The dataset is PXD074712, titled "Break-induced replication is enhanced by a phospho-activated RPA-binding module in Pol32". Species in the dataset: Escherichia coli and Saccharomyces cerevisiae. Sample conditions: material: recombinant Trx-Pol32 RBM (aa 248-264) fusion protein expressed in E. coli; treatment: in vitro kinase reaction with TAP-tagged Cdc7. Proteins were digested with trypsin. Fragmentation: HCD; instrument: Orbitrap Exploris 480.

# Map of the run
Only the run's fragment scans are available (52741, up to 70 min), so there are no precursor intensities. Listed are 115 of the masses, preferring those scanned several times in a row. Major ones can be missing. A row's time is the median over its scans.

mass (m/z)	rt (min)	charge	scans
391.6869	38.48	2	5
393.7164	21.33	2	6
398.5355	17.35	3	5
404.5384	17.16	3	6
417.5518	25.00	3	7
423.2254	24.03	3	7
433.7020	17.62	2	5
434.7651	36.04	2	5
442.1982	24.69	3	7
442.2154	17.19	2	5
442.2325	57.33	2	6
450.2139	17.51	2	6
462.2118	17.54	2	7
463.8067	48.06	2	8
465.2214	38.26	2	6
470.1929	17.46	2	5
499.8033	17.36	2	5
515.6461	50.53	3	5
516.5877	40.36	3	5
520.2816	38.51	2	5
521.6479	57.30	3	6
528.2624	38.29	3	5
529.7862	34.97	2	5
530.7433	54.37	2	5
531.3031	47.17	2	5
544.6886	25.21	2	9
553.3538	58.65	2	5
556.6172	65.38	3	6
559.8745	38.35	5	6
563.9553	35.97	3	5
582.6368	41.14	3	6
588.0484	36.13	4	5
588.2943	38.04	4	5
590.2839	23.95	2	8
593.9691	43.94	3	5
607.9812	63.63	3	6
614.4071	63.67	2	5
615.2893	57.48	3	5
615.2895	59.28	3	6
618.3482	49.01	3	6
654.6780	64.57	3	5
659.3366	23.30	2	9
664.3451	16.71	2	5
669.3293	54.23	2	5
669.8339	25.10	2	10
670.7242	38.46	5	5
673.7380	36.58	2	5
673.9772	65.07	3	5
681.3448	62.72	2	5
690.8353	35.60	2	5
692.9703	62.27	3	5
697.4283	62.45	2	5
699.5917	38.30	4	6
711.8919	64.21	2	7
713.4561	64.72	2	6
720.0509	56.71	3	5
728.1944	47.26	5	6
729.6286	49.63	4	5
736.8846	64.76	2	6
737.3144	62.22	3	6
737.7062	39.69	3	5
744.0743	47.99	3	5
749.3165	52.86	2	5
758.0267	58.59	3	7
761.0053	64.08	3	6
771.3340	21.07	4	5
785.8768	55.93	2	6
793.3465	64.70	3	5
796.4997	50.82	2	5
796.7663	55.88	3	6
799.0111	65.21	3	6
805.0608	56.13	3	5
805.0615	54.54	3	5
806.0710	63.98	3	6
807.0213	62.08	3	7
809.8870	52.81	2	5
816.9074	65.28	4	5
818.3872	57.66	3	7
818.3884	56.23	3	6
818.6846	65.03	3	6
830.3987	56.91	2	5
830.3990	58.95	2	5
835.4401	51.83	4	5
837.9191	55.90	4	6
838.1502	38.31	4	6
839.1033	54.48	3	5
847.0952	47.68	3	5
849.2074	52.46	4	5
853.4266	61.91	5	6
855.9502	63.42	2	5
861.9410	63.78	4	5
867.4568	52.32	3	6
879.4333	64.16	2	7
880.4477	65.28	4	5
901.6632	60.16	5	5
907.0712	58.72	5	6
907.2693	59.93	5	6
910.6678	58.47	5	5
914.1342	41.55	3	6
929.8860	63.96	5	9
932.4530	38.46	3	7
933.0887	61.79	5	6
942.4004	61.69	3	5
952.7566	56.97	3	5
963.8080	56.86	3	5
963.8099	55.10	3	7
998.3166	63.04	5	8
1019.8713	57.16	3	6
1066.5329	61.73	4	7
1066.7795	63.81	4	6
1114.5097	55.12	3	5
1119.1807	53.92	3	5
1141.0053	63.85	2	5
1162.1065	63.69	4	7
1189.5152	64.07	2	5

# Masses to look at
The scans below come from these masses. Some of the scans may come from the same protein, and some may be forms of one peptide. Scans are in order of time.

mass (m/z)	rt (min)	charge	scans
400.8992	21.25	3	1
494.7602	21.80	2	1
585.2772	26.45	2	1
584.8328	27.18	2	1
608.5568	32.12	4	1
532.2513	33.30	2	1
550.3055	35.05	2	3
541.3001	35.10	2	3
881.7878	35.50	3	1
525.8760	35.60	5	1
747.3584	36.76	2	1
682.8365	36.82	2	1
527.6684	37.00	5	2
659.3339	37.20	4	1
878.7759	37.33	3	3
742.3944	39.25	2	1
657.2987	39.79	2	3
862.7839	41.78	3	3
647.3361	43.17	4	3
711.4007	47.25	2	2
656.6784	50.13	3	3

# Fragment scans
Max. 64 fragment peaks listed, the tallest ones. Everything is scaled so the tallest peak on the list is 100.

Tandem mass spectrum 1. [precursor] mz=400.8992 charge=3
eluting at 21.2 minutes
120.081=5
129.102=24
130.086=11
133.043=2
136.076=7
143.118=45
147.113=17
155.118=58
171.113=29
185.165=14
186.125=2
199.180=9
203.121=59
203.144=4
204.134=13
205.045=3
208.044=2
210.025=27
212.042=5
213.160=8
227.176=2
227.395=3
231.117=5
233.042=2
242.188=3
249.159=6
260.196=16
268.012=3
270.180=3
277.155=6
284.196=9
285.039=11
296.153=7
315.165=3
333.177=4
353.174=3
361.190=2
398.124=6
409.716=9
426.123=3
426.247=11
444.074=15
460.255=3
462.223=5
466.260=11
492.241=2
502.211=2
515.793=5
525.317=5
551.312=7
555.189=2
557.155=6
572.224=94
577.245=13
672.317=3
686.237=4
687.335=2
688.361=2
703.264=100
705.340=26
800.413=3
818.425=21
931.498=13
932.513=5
Putative peptide: VAVLIKDEEGK
ID confidence: very strong
Source protein: cAMP-activated global transcriptional regulator CRP (crp, P0ACK0)
Annotation: y1-H2O 129.102, y1-NH3 130.086, a2 143.118, y1 147.113, b2 171.113, y2-H2O 186.125, y2 204.134, a3 242.188, b3 270.180, int AVL 284.196, y3-H2O 315.165, y3 333.177, y6^2+ 353.174, y7^2+ 409.716, b8-NH3^2+ 426.247, y4 462.223, y8^2+ 466.260, int KDEE 502.211, y9^2+ 515.793, y10^2+ 551.312, y5 577.245, y6-H2O 687.335, y6 705.340, y7-H2O 800.413, y7 818.425

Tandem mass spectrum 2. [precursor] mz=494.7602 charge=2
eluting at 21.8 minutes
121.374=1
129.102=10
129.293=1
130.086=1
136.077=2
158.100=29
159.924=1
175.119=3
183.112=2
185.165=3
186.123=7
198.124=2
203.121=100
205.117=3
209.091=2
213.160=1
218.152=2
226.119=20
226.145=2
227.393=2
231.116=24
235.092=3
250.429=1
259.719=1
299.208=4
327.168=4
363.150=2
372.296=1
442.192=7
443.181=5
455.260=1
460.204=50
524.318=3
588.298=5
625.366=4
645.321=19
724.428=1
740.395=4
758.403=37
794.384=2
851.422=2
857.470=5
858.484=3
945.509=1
Putative peptide: MVLGKPQTD
ID confidence: very strong
Source protein: cAMP-activated global transcriptional regulator CRP (crp, P0ACK0)
Annotation: int VL-CO 185.165, int GK 186.123, int PQ-CO 198.124, a2 203.121, int VL 213.160, int PQ 226.119, b2 231.116, y2 235.092, int LGK 299.208, int PQT 327.168, y3 363.150, y4-H2O 442.192, y4-NH3 443.181, int KPQT 455.260, y4 460.204, y5 588.298, y6 645.321, y7-H2O 740.395, y7 758.403, y8 857.470

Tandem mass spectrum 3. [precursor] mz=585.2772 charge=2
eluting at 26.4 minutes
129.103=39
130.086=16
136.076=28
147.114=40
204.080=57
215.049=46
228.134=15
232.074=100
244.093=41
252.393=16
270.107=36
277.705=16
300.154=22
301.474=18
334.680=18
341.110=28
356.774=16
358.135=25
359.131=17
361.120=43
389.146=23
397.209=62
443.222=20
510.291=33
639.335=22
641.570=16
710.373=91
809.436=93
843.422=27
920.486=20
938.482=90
Putative peptide: AC(+57.02)EVAEISYK
ID confidence: very strong
Source protein: cAMP-activated global transcriptional regulator CRP (crp, P0ACK0)
Annotation: y1-H2O 129.103, y1-NH3 130.086, imm Y 136.076, y1 147.114, a2 204.080, b2 232.074, int EVA 300.154, b3 361.120, int C(+57.02)EV 389.146, y3 397.209, y4 510.291, y5 639.335, y6 710.373, y7 809.436, y8 938.482

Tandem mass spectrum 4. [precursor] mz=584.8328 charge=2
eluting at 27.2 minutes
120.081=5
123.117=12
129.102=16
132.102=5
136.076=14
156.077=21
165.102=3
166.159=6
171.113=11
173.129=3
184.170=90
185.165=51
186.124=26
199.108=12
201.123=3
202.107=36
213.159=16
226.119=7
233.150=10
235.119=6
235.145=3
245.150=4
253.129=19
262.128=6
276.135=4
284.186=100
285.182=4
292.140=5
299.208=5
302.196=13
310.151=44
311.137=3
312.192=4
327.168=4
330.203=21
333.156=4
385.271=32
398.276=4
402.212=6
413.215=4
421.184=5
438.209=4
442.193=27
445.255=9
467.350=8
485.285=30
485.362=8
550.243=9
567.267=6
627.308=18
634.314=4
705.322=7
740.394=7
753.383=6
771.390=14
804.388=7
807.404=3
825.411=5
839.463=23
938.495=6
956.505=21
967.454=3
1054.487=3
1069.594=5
Putative peptide: VLGKPQTDPTL
ID confidence: very strong
Source protein: cAMP-activated global transcriptional regulator CRP (crp, P0ACK0)
Annotation: y1 132.102, a2 185.165, b2 213.159, y2 233.150, int LGK 299.208, y3-H2O 312.192, int PQT 327.168, y3 330.203, b4 398.276, int PQTD 442.193, y7-H2O 753.383, y7 771.390, b8 839.463, y9-H2O 938.495, y9 956.505, y10 1069.594

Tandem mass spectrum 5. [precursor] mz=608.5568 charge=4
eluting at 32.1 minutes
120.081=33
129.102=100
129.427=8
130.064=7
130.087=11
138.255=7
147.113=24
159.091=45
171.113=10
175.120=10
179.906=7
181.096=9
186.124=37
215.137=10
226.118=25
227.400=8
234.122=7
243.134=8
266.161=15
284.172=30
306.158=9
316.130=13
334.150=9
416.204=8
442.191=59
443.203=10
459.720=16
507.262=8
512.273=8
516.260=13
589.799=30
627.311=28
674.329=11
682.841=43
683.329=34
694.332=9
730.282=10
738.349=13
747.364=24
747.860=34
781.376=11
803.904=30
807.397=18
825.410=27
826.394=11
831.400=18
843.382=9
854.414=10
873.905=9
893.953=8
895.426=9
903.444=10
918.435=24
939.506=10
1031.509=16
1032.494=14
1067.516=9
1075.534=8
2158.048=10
Putative peptide: GKPQTDPTLEWFLSHC(+57.02)HIHK
ID confidence: very strong
Source protein: cAMP-activated global transcriptional regulator CRP (crp, P0ACK0)
Annotation: imm F 120.081, y1-H2O 129.102, y1-NH3 130.087, y1 147.113, imm W 159.091, b2 186.124, int TL 215.137, int PQ 226.118, int LE 243.134, y2-H2O 266.161, y2 284.172, int EW 316.130, y6^2+ 416.204, int PQTD 442.191, y7^2+ 459.720, y8-H2O^2+ 507.262, b5 512.273, y8^2+ 516.260, y9^2+ 589.799, b6 627.311, y16^3+ 674.329, y10^2+ 682.841, y5 694.332, y11-H2O^2+ 738.349, y11^2+ 747.364, y11^2+ 13C 747.860, y12^2+ 803.904, b8-H2O 807.397, b8 825.410, y6 831.400, y13^2+ 854.414, y14-H2O^2+ 893.953, y7 918.435, y8 1031.509, b10 1067.516

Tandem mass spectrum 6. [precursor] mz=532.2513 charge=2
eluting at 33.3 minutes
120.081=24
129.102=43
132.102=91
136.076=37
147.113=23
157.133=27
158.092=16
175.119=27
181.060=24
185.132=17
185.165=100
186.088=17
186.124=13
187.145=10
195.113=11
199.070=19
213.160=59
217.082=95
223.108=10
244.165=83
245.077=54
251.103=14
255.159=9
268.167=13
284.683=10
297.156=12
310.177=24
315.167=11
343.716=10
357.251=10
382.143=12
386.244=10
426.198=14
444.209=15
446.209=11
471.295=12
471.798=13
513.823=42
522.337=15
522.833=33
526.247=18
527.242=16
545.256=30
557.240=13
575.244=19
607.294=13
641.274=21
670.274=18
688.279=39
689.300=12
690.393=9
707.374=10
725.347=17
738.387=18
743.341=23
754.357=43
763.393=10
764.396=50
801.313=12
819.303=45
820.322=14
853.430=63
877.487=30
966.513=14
Putative peptide: DEEGKEMIL
ID confidence: very strong
Source protein: cAMP-activated global transcriptional regulator CRP (crp, P0ACK0)
Annotation: y1 132.102, a2 217.082, b2 245.077, int EGK-H2O 297.156, int EGK 315.167, int EEGK 444.209, int GKEM 446.209, b6-H2O 670.274, b6 688.279, b7-H2O 801.313

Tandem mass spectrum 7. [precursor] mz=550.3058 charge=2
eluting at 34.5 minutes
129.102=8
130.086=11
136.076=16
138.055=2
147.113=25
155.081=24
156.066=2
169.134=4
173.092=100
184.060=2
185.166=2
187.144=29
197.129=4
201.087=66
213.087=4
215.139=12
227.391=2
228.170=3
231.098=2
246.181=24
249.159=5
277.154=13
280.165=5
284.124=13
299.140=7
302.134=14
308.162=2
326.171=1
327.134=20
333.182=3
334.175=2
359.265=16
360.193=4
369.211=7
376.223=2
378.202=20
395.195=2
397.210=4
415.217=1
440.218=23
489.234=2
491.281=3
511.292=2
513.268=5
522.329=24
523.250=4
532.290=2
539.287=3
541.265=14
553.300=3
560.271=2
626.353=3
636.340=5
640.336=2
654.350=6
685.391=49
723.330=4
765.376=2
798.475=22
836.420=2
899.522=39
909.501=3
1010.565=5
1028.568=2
Putative peptide: AETLYYIVK
ID confidence: very strong
Source protein: cAMP-activated global transcriptional regulator CRP (crp, P0ACK0)
Annotation: y1-H2O 129.102, y1-NH3 130.086, imm Y 136.076, y1 147.113, a2 173.092, int TL-CO 187.144, int TL-H2O 197.129, b2 201.087, int ET-H2O 213.087, int TL 215.139, y2-H2O 228.170, int ET 231.098, y2 246.181, int LY-CO 249.159, int LY 277.154, b3-H2O 284.124, int YY-CO 299.140, b3 302.134, int YY 327.134, y3 359.265, int TLY-H2O 360.193, int YIV 376.223, int TLY 378.202, b4-H2O 397.210, b4 415.217, int LYY 440.218, y4 522.329, int YYIV 539.287, int TLYY 541.265, int LYYI 553.300, b5-H2O 560.271, y5 685.391, b6-H2O 723.330, y6 798.475, b7-H2O 836.420, y7 899.522, y8 1028.568

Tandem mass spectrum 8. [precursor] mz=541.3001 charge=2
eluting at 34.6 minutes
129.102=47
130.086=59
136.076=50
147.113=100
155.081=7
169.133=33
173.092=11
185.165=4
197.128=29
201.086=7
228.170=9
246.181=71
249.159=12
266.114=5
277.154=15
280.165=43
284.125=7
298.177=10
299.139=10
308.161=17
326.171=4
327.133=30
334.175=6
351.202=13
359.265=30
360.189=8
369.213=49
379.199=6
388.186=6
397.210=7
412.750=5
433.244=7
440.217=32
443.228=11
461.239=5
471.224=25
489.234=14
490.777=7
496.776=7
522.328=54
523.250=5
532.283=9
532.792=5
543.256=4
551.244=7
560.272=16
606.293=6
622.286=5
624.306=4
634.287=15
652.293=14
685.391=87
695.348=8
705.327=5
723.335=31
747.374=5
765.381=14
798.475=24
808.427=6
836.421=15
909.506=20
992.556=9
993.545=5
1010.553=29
Compared with scan 7, this peptide measures about 18.01 Da lighter. The peaks in common include scan 7's b2, y1, y2, y3, y4, y5 and y6. Moved by the same mass: scan 7's b3 to 284.125, b4 to 397.210, y8 to 1010.553.
Putative peptide: AET(-18.01)LYYIVK
ID confidence: strong
Source protein: cAMP-activated global transcriptional regulator CRP (crp, P0ACK0)
Annotation: y1-H2O 129.102, y1-NH3 130.086, imm Y 136.076, y1 147.113, int T(-18.01)L-CO 169.133, a2 173.092, int T(-18.01)L 197.128, b2 201.086, y2-H2O 228.170, y2 246.181, int LY-CO 249.159, b3-H2O 266.114, int LY 277.154, b3 284.125, int YY-CO 299.139, int ET(-18.01)L-H2O 308.161, int ET(-18.01)L 326.171, int YY 327.133, y3 359.265, int T(-18.01)LY 360.189, a4 369.213, b4-H2O 379.199, b4 397.210, int LYY 440.217, int ET(-18.01)LY 489.234, y8-H2O^2+ 496.776, y4 522.328, prec-NH3^2+ 532.792, b5 560.272, y5 685.391, b6-H2O 705.327, b6 723.335, y6 798.475, a7 808.427, b7 836.421, y8 1010.553

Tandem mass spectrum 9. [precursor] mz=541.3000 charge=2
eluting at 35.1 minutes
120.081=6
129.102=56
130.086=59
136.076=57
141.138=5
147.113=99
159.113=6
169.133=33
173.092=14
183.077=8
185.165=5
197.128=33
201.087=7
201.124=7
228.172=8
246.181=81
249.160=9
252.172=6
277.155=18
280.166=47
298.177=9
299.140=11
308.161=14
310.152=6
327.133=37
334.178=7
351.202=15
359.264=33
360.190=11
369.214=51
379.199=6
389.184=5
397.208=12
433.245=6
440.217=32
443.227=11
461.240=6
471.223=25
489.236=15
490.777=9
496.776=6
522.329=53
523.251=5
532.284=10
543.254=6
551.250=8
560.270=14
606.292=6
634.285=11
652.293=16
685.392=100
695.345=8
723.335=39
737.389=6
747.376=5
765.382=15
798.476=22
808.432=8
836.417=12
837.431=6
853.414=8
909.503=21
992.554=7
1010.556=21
Same precursor as scan 8. Recurring here: that scan's b7, y1, y2, y3, y4, y5, y6 and y8.
Putative peptide: AET(-18.01)LYYIVK
ID confidence: moderate
Other candidates: AE(-18.01)TLYYIVK (very weak)
Source protein: cAMP-activated global transcriptional regulator CRP (crp, P0ACK0)
Annotation (first sequence): y1-H2O 129.102, y1-NH3 130.086, imm Y 136.076, y1 147.113, int T(-18.01)L-CO 169.133, a2 173.092, b2-H2O 183.077, int T(-18.01)L 197.128, b2 201.087, y2-H2O 228.172, y2 246.181, int LY-CO 249.160, int LY 277.155, int YY-CO 299.140, int YY 327.133, y3 359.264, int T(-18.01)LY 360.190, a4 369.214, b4-H2O 379.199, b4 397.208, int LYY 440.217, int ET(-18.01)LY 489.236, y8-H2O^2+ 496.776, y4 522.329, b5 560.270, y5 685.392, b6 723.335, y6 798.476, b7 836.417, y8 1010.556

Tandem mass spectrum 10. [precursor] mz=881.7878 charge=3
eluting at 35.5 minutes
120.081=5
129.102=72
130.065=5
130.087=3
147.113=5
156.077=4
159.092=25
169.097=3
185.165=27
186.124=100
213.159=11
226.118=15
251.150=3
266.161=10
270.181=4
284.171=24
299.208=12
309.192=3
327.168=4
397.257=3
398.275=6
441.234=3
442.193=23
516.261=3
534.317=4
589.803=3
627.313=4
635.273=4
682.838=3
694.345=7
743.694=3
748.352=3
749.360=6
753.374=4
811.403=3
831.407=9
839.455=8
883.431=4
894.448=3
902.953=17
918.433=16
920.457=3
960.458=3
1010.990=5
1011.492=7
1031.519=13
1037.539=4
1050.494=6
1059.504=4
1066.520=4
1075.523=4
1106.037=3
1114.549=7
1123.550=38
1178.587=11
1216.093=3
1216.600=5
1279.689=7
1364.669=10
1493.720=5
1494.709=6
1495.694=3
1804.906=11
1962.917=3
Relative to scan 5, the neutral mass is about 212.14 Da heavier. Recurring here: scan 5's y2, y5, y6, y7, y8, y8^2+, y9^2+ and y10^2+. Moved by the same mass: that scan's b2 to 398.275 (b4 here), b6 to 839.455 (b8 here).
Putative peptide: VLGKPQTDPTLEWFLSHC(+57.02)HIHK
ID confidence: very strong
Source protein: cAMP-activated global transcriptional regulator CRP (crp, P0ACK0)
Annotation: imm F 120.081, y1-H2O 129.102, y1-NH3 130.087, y1 147.113, imm W 159.092, a2 185.165, int GK 186.124, b2 213.159, int PQ 226.118, int HI 251.150, y2-H2O 266.161, b3 270.181, y2 284.171, int LGK 299.208, int PQT 327.168, y3 397.257, b4 398.275, int PTLE 441.234, int PQTD 442.193, y8^2+ 516.261, y4 534.317, y9^2+ 589.803, int PTLEW 627.313, y10^2+ 682.838, y5 694.345, y6 831.407, b8 839.455, y14-NH3^2+ 894.448, y14^2+ 902.953, y7 918.433, y15^2+ 960.458, y16^2+ 1010.990, y16^2+ 13C 1011.492, y8 1031.519, y17-NH3^2+ 1066.520, y18-H2O^2+ 1114.549, y18^2+ 1123.550, y9 1178.587, y20^2+ 1216.093, y20^2+ 13C 1216.600, b12 1279.689, y10 1364.669, y11 1493.720, y14 1804.906

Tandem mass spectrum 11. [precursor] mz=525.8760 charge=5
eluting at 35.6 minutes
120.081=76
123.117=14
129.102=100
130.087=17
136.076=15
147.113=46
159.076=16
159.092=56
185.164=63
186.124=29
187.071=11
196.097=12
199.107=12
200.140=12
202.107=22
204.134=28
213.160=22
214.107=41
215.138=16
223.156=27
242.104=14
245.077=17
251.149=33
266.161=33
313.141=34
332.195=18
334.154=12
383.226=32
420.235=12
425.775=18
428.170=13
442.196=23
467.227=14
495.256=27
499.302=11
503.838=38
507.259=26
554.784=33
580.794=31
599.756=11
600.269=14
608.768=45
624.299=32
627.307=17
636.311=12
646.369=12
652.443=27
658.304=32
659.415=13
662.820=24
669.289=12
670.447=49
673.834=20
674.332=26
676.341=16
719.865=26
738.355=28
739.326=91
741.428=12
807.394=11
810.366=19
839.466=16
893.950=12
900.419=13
Putative peptide: none found

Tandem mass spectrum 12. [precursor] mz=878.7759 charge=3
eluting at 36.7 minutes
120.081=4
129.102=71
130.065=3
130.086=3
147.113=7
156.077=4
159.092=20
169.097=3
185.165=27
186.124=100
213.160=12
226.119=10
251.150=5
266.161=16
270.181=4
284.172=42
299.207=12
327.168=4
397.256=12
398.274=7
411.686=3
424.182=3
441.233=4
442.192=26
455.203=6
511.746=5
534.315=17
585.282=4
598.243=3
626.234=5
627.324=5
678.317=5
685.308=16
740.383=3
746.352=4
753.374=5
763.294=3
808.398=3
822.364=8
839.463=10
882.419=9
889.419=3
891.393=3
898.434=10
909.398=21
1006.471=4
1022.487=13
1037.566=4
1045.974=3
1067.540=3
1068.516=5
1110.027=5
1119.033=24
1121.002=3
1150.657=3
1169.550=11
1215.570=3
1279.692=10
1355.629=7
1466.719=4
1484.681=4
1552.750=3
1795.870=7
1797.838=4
Against scan 10, the neutral mass is about 9.04 Da lighter. Shared peaks include that scan's b3, b4, b8, b12, y1, y2, y3 and y4. Moved by the same mass, divided by the ion's charge: that scan's y5 to 685.308, y6 to 822.364, y7 to 909.398, y8 to 1022.487, y8^2+ to 511.746.
Putative peptide: VLGKPQTDPTLEWFLSHC(+47.98)HIHK
ID confidence: strong
Source protein: cAMP-activated global transcriptional regulator CRP (crp, P0ACK0)
Annotation: imm F 120.081, y1-H2O 129.102, y1-NH3 130.086, y1 147.113, imm W 159.092, a2 185.165, int GK 186.124, b2 213.160, int PQ 226.119, int HI 251.150, y2-H2O 266.161, b3 270.181, y2 284.172, int LGK 299.207, int PQT 327.168, y3 397.256, b4 398.274, y6^2+ 411.686, int PTLE 441.233, int PQTD 442.192, y7^2+ 455.203, y8^2+ 511.746, y4 534.315, y9^2+ 585.282, y10^2+ 678.317, y5 685.308, y6 822.364, b8 839.463, y14-H2O^2+ 889.419, y7-H2O 891.393, y14^2+ 898.434, y7 909.398, y16^2+ 1006.471, y8 1022.487, b10 1037.566, y18-H2O^2+ 1110.027, y18^2+ 1119.033, b11 1150.657, y9 1169.550, b12 1279.692, y10 1355.629, y11 1484.681, y14 1795.870

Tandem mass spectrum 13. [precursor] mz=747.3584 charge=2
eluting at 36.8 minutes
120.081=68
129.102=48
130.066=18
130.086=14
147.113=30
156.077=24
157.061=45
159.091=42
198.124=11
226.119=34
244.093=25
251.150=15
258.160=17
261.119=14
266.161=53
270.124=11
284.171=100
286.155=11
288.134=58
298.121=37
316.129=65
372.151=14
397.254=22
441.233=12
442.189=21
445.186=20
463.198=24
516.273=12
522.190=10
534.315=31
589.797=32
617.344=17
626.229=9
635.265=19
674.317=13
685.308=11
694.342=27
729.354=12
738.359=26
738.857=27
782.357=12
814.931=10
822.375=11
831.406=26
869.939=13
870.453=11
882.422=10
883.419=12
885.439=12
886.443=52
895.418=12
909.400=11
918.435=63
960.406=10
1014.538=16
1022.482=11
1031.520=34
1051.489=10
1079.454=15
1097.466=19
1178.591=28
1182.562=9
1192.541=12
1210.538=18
Against scan 5, this peptide measures about 937.50 Da lighter. Recurring here: that scan's y1, y2, y5, y6, y7, y8 and y9^2+.
Putative peptide: EWFLSHC(+57.02)HIHK
ID confidence: very strong
Source protein: cAMP-activated global transcriptional regulator CRP (crp, P0ACK0)
Annotation: imm F 120.081, y1-H2O 129.102, y1-NH3 130.086, y1 147.113, imm W 159.091, int HI 251.150, y2-H2O 266.161, y2 284.171, a2 288.134, b2-H2O 298.121, b2 316.129, y3 397.254, b3-H2O 445.186, b3 463.198, int SHC(+57.02)H 522.190, y4 534.315, y9^2+ 589.797, y5 694.342, prec-H2O^2+ 738.359, prec-H2O^2+ 13C 738.857, b6-H2O 782.357, y6 831.406, y7 918.435, b7 960.406, y8 1031.520, b8-H2O 1079.454, b8 1097.466, y9 1178.591, b9-H2O 1192.541, b9 1210.538

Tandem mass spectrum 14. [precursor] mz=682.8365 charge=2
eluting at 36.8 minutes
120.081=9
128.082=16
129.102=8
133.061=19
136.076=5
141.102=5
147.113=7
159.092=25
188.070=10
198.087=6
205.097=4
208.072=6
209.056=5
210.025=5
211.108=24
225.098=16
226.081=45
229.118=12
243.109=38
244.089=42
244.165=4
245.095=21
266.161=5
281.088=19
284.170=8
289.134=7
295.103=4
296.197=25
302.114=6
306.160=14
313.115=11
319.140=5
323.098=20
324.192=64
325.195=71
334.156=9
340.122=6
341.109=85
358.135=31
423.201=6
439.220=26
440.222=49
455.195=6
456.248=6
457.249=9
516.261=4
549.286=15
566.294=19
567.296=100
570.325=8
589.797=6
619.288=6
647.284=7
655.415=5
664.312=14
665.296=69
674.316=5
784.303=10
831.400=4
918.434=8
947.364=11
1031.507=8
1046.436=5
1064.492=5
Compared with scan 13, the neutral mass is about 129.04 Da lighter. Shared peaks include that scan's y1, y2, y6, y7, y8 and y9^2+. Moved by the same mass: that scan's b3 to 334.156 (b2 here).
Putative peptide: WFLSHC(+57.02)HIHK
ID confidence: moderate
Source protein: cAMP-activated global transcriptional regulator CRP (crp, P0ACK0), if the peptide is right
Annotation: imm F 120.081, y1-H2O 129.102, y1 147.113, imm W 159.092, y2-H2O 266.161, y2 284.170, a2 306.160, b2 334.156, y8^2+ 516.261, y9^2+ 589.797, prec-NH3^2+ 674.316, y6 831.400, y7 918.434, y8 1031.507

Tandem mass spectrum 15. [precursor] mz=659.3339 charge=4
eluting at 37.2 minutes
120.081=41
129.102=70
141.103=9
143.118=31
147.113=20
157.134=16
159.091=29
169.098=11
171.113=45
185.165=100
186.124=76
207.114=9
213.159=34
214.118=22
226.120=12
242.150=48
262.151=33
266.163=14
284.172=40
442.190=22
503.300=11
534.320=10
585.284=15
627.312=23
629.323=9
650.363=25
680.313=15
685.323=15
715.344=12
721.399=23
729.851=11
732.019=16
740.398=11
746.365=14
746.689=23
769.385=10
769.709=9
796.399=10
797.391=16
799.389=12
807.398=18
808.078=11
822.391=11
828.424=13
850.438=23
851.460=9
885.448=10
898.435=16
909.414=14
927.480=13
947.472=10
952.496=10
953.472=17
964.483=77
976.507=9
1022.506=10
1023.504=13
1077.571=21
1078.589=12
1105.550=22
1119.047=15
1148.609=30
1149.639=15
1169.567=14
Putative peptide: VLGKPQTDPTLEWFLSHC(+47.98)HIHK
ID confidence: weak
Source protein: cAMP-activated global transcriptional regulator CRP (crp, P0ACK0), if the peptide is right
Annotation: imm F 120.081, y1-H2O 129.102, y1 147.113, imm W 159.091, a2 185.165, b2 213.159, y2-H2O 266.163, y2 284.172, y4 534.320, y9^2+ 585.284, y5 685.323, y18^3+ 746.365, b19^3+ 746.689, y12^2+ 799.389, y20^3+ 808.078, y14^2+ 898.435, y7 909.414, y8 1022.506, y18^2+ 1119.047, y9 1169.567

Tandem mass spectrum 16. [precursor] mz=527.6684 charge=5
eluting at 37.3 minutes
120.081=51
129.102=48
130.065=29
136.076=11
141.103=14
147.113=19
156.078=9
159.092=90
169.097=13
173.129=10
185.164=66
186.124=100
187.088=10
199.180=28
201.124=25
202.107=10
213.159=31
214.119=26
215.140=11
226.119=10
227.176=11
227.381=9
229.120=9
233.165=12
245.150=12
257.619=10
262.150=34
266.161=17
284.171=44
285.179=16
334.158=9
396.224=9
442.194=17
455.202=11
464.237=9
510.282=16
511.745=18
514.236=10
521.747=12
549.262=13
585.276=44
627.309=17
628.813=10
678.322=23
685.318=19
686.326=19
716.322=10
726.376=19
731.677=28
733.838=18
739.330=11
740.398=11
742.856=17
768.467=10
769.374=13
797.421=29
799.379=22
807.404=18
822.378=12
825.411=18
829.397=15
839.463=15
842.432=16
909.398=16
Same neutral mass as scan 12, in a different charge state. Shared peaks include that scan's y2, y5, y6, y7, y7^2+, y8^2+, y9^2+ and y10^2+.
Putative peptide: VLGKPQTDPTLEWFLSHC(+47.98)HIHK
ID confidence: strong
Source protein: cAMP-activated global transcriptional regulator CRP (crp, P0ACK0)
Annotation: imm F 120.081, y1-H2O 129.102, y1 147.113, imm W 159.092, a2 185.164, b2 213.159, y2-H2O 266.161, y2 284.171, int PQTD 442.194, y7^2+ 455.202, b10-H2O^2+ 510.282, y8^2+ 511.745, y9^2+ 585.276, int PTLEW 627.309, y10^2+ 678.322, y5 685.318, y11-H2O^2+ 733.838, y12^2+ 799.379, y6 822.378, b8 839.463, y7 909.398

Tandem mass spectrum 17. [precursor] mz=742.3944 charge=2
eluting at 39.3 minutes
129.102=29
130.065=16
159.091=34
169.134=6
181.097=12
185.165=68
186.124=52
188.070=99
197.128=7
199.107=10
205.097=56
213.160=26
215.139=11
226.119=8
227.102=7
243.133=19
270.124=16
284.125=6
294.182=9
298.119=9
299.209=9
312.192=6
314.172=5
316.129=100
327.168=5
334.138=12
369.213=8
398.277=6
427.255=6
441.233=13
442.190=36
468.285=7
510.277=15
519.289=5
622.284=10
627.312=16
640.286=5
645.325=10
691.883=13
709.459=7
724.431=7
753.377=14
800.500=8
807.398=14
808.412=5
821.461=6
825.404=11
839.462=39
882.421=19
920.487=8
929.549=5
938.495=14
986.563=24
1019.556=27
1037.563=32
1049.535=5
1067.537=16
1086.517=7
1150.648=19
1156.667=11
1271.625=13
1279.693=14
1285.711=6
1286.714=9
Against scan 4, the neutral mass is about 315.12 Da heavier. The peaks in common include scan 4's b2, b4 and b8. Shifted by that mass: that scan's y3 to 645.325 (y5 here), y7 to 1086.517 (y9 here), y9 to 1271.625 (y11 here).
Putative peptide: VLGKPQTDPTLEW
ID confidence: very strong
Source protein: cAMP-activated global transcriptional regulator CRP (crp, P0ACK0)
Annotation: imm W 159.091, int PT-H2O 181.097, a2 185.165, int GK 186.124, int TL-H2O 197.128, int PT 199.107, y1 205.097, b2 213.160, int TL 215.139, int PQ 226.119, int LE 243.133, int PTL-H2O 294.182, int LGK 299.209, int PTL 312.192, y2-H2O 316.129, int PQT 327.168, y2 334.138, b4 398.277, int PTLE 441.233, int PQTD 442.190, b10-H2O^2+ 510.277, b10^2+ 519.289, y5-H2O 627.312, y5 645.325, b7 724.431, b8-H2O 821.461, b8 839.462, b10-H2O 1019.556, b10 1037.563, y9 1086.517, b11 1150.648, y11 1271.625, b12 1279.693

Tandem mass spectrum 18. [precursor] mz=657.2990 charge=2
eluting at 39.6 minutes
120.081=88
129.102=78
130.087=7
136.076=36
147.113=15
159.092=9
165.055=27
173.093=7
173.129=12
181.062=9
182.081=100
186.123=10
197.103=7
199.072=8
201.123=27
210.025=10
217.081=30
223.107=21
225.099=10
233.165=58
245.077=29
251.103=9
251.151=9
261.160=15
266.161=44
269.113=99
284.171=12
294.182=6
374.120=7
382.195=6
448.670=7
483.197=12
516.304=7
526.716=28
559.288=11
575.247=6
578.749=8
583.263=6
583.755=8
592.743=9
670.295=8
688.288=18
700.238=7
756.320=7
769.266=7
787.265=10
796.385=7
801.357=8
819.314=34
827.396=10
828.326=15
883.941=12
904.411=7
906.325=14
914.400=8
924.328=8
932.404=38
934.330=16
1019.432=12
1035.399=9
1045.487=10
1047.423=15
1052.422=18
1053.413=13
Putative peptide: DEEGKEMILSY
ID confidence: very strong
Source protein: cAMP-activated global transcriptional regulator CRP (crp, P0ACK0)
Annotation: imm Y 136.076, y1 182.081, a2 217.081, b2 245.077, y2-H2O 251.103, y2 269.113, b3 374.120, y3 382.195, b7 819.314, a8 904.411, b8-H2O 914.400, b8 932.404, b9 1045.487

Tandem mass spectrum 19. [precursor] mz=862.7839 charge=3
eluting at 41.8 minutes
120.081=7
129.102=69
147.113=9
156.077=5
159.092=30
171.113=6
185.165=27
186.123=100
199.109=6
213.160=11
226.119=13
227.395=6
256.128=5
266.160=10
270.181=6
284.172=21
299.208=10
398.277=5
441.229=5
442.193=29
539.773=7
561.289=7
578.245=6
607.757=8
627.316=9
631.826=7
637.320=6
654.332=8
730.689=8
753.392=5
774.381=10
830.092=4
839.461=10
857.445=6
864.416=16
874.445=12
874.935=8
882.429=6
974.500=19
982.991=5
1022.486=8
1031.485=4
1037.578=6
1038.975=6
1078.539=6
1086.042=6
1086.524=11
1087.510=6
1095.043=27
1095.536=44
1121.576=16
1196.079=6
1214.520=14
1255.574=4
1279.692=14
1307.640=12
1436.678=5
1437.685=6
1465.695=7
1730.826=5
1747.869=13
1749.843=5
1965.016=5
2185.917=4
Against scan 10, the neutral mass is about 57.01 Da lighter. Shared peaks include scan 10's b2, b3, b4, b8, b12, y1 and y2. Moved by the same mass, divided by the ion's charge: that scan's y5 to 637.320, y6 to 774.381, y8 to 974.500, y9 to 1121.576, y9^2+ to 561.289.
Putative peptide: VLGKPQTDPTLEWFLSHCHIHK
ID confidence: very strong
Source protein: cAMP-activated global transcriptional regulator CRP (crp, P0ACK0)
Annotation: imm F 120.081, y1-H2O 129.102, y1 147.113, imm W 159.092, int LG 171.113, a2 185.165, int GK 186.123, int PT 199.109, b2 213.160, int PQ 226.119, y2-H2O 266.160, b3 270.181, y2 284.172, int LGK 299.208, b4 398.277, int PQTD 442.193, y9^2+ 561.289, int PTLEW 627.316, b12-NH3^2+ 631.826, y5 637.320, y10^2+ 654.332, y6 774.381, b8 839.461, y14^2+ 874.445, y8 974.500, b10 1037.578, y18-H2O^2+ 1086.042, b19-H2O^2+ 1086.524, y18^2+ 1095.043, b19^2+ 1095.536, y9 1121.576, b12 1279.692, y10 1307.640, y11 1436.678, y11 13C 1437.685, y14-NH3 1730.826, y14 1747.869

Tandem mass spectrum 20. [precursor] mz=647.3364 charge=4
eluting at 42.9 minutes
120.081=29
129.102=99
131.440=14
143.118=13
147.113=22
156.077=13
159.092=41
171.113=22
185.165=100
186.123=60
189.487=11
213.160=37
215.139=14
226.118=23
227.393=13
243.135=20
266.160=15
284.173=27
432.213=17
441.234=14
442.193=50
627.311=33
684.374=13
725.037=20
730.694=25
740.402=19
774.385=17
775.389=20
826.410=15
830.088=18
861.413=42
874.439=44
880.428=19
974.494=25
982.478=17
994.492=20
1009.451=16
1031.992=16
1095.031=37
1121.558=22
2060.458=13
The same neutral mass as scan 19, in a different charge state. Recurring here: scan 19's b2, y1, y2, y6, y8, y9, y14^2+ and y18^2+.
Putative peptide: VLGKPQTDPTLEWFLSHCHIHK
ID confidence: very strong
Source protein: cAMP-activated global transcriptional regulator CRP (crp, P0ACK0)
Annotation: imm F 120.081, y1-H2O 129.102, int LG-CO 143.118, y1 147.113, imm W 159.092, int LG 171.113, a2 185.165, int GK 186.123, b2 213.160, int TL 215.139, int PQ 226.118, int LE 243.135, y2-H2O 266.160, y2 284.173, int PTLE 441.234, int PQTD 442.193, int PTLEW 627.311, b19^3+ 730.694, y6 774.385, y12^2+ 775.389, y7 861.413, y14^2+ 874.439, y8 974.494, y16^2+ 982.478, y18^2+ 1095.031, y9 1121.558

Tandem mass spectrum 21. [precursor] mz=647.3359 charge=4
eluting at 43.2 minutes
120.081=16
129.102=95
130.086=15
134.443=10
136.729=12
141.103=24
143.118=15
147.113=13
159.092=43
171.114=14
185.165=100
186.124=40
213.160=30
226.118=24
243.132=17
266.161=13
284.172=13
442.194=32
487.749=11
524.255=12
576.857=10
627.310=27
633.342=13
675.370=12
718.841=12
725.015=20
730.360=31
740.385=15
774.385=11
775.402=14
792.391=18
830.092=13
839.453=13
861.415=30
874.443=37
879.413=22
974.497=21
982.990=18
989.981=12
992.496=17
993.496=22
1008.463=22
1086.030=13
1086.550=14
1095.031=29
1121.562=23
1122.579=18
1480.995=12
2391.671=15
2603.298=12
The same precursor as scan 20 and at about the same time. Recurring here: that scan's y2, y6, y7, y8, y9, y12^2+, y14^2+ and y18^2+.
Putative peptide: VLGKPQTDPTLEWFLSHCHIHK
ID confidence: very strong
Source protein: cAMP-activated global transcriptional regulator CRP (crp, P0ACK0)
Annotation: imm F 120.081, y1-H2O 129.102, y1-NH3 130.086, int LG-CO 143.118, y1 147.113, imm W 159.092, int LG 171.114, a2 185.165, int GK 186.124, b2 213.160, int PQ 226.118, int LE 243.132, y2-H2O 266.161, y2 284.172, int PQTD 442.194, y8^2+ 487.749, int PTLEW 627.310, y11^2+ 718.841, y18^3+ 730.360, y6 774.385, y12^2+ 775.402, b8 839.453, y7 861.415, y14^2+ 874.443, y8 974.497, y18-H2O^2+ 1086.030, b19-H2O^2+ 1086.550, y18^2+ 1095.031, y9 1121.562

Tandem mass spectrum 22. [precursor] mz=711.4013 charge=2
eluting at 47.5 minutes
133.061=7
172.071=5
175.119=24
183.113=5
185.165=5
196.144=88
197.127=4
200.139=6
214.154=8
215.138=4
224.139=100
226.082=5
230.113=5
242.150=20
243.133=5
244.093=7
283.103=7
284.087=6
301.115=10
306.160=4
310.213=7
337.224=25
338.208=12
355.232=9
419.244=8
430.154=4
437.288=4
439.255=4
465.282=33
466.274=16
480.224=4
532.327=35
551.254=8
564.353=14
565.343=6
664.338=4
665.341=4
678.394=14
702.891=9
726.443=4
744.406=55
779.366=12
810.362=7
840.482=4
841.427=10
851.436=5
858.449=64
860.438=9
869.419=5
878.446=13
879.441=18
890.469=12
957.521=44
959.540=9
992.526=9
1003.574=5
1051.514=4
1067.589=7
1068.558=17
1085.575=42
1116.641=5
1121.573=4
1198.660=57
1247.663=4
Putative peptide: unknown

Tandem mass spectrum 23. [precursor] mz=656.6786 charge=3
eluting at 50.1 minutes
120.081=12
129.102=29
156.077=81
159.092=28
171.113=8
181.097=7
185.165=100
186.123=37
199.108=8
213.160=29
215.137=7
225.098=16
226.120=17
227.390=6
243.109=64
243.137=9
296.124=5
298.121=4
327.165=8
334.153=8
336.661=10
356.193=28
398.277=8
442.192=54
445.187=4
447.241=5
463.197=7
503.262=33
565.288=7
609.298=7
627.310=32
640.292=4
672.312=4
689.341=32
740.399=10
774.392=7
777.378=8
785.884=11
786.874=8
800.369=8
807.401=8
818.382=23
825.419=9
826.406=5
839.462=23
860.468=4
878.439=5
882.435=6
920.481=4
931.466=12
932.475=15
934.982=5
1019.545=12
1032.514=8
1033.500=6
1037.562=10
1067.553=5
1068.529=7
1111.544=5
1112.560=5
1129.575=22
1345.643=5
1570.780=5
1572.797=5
Relative to scan 17, this peptide measures about 484.24 Da heavier. Shared peaks include that scan's b2, b4, b8 and b10. Shifted by that mass: scan 17's y1 to 689.341 (y5 here), y2 to 818.382 (y6 here), y5 to 1129.575 (y9 here).
Putative peptide: VLGKPQTDPTLEWFLSH
ID confidence: very strong
Source protein: cAMP-activated global transcriptional regulator CRP (crp, P0ACK0)
Annotation: imm F 120.081, y1 156.077, imm W 159.092, int LG 171.113, int PT-H2O 181.097, a2 185.165, int GK 186.123, int PT 199.108, b2 213.160, int TL 215.137, y2-H2O 225.098, int PQ 226.120, y2 243.109, int LE 243.137, int PQT 327.165, int WF 334.153, y3 356.193, b4 398.277, int PQTD 442.192, int EWF-H2O 445.187, int WFL 447.241, int EWF 463.197, y4 503.262, y9^2+ 565.288, int PTLEW 627.310, int PQTDPT 640.292, y5 689.341, y13^2+ 785.884, y6-H2O 800.369, y6 818.382, b8 839.462, y15^2+ 878.439, y7 931.466, y16^2+ 934.982, b10-H2O 1019.545, y8 1032.514, b10 1037.562, y9 1129.575, y11 1345.643

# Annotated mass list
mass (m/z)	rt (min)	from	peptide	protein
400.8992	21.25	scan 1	VAVLIKDEEGK	crp
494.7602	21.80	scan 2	MVLGKPQTD	crp
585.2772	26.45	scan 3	AC(+57.02)EVAEISYK	crp
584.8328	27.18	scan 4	VLGKPQTDPTL	crp
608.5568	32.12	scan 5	GKPQTDPTLEWFLSHC(+57.02)HIHK	crp
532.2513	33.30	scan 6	DEEGKEMIL	crp
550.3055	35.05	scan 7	AETLYYIVK	crp
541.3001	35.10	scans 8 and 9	AET(-18.01)LYYIVK	crp
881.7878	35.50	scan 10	VLGKPQTDPTLEWFLSHC(+57.02)HIHK	crp
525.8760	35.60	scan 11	unlabelled	-
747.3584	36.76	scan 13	EWFLSHC(+57.02)HIHK	crp
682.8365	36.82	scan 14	WFLSHC(+57.02)HIHK (uncertain)	crp, if the peptide is right
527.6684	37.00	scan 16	VLGKPQTDPTLEWFLSHC(+47.98)HIHK	crp
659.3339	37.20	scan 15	VLGKPQTDPTLEWFLSHC(+47.98)HIHK (only a guess)	crp, if the peptide is right
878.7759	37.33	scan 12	VLGKPQTDPTLEWFLSHC(+47.98)HIHK	crp
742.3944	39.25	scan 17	VLGKPQTDPTLEW	crp
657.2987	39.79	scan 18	DEEGKEMILSY	crp
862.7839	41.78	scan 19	VLGKPQTDPTLEWFLSHCHIHK	crp
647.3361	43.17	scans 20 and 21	VLGKPQTDPTLEWFLSHCHIHK	crp
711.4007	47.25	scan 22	unlabelled	-
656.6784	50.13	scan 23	VLGKPQTDPTLEWFLSH	crp

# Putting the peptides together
- Scans 1, 2, 3, 4, 5, 6, 7, 8, 9, 10, 12, 13, 16, 17, 18, 19, 20, 21 and 23: 12 peptides of cAMP-activated global transcriptional regulator CRP (crp, P0ACK0). These scans cover residues 1-23, 37-45, 48-64 and 92-101 of its 210 residues. Scans 14 and 15 may belong here too.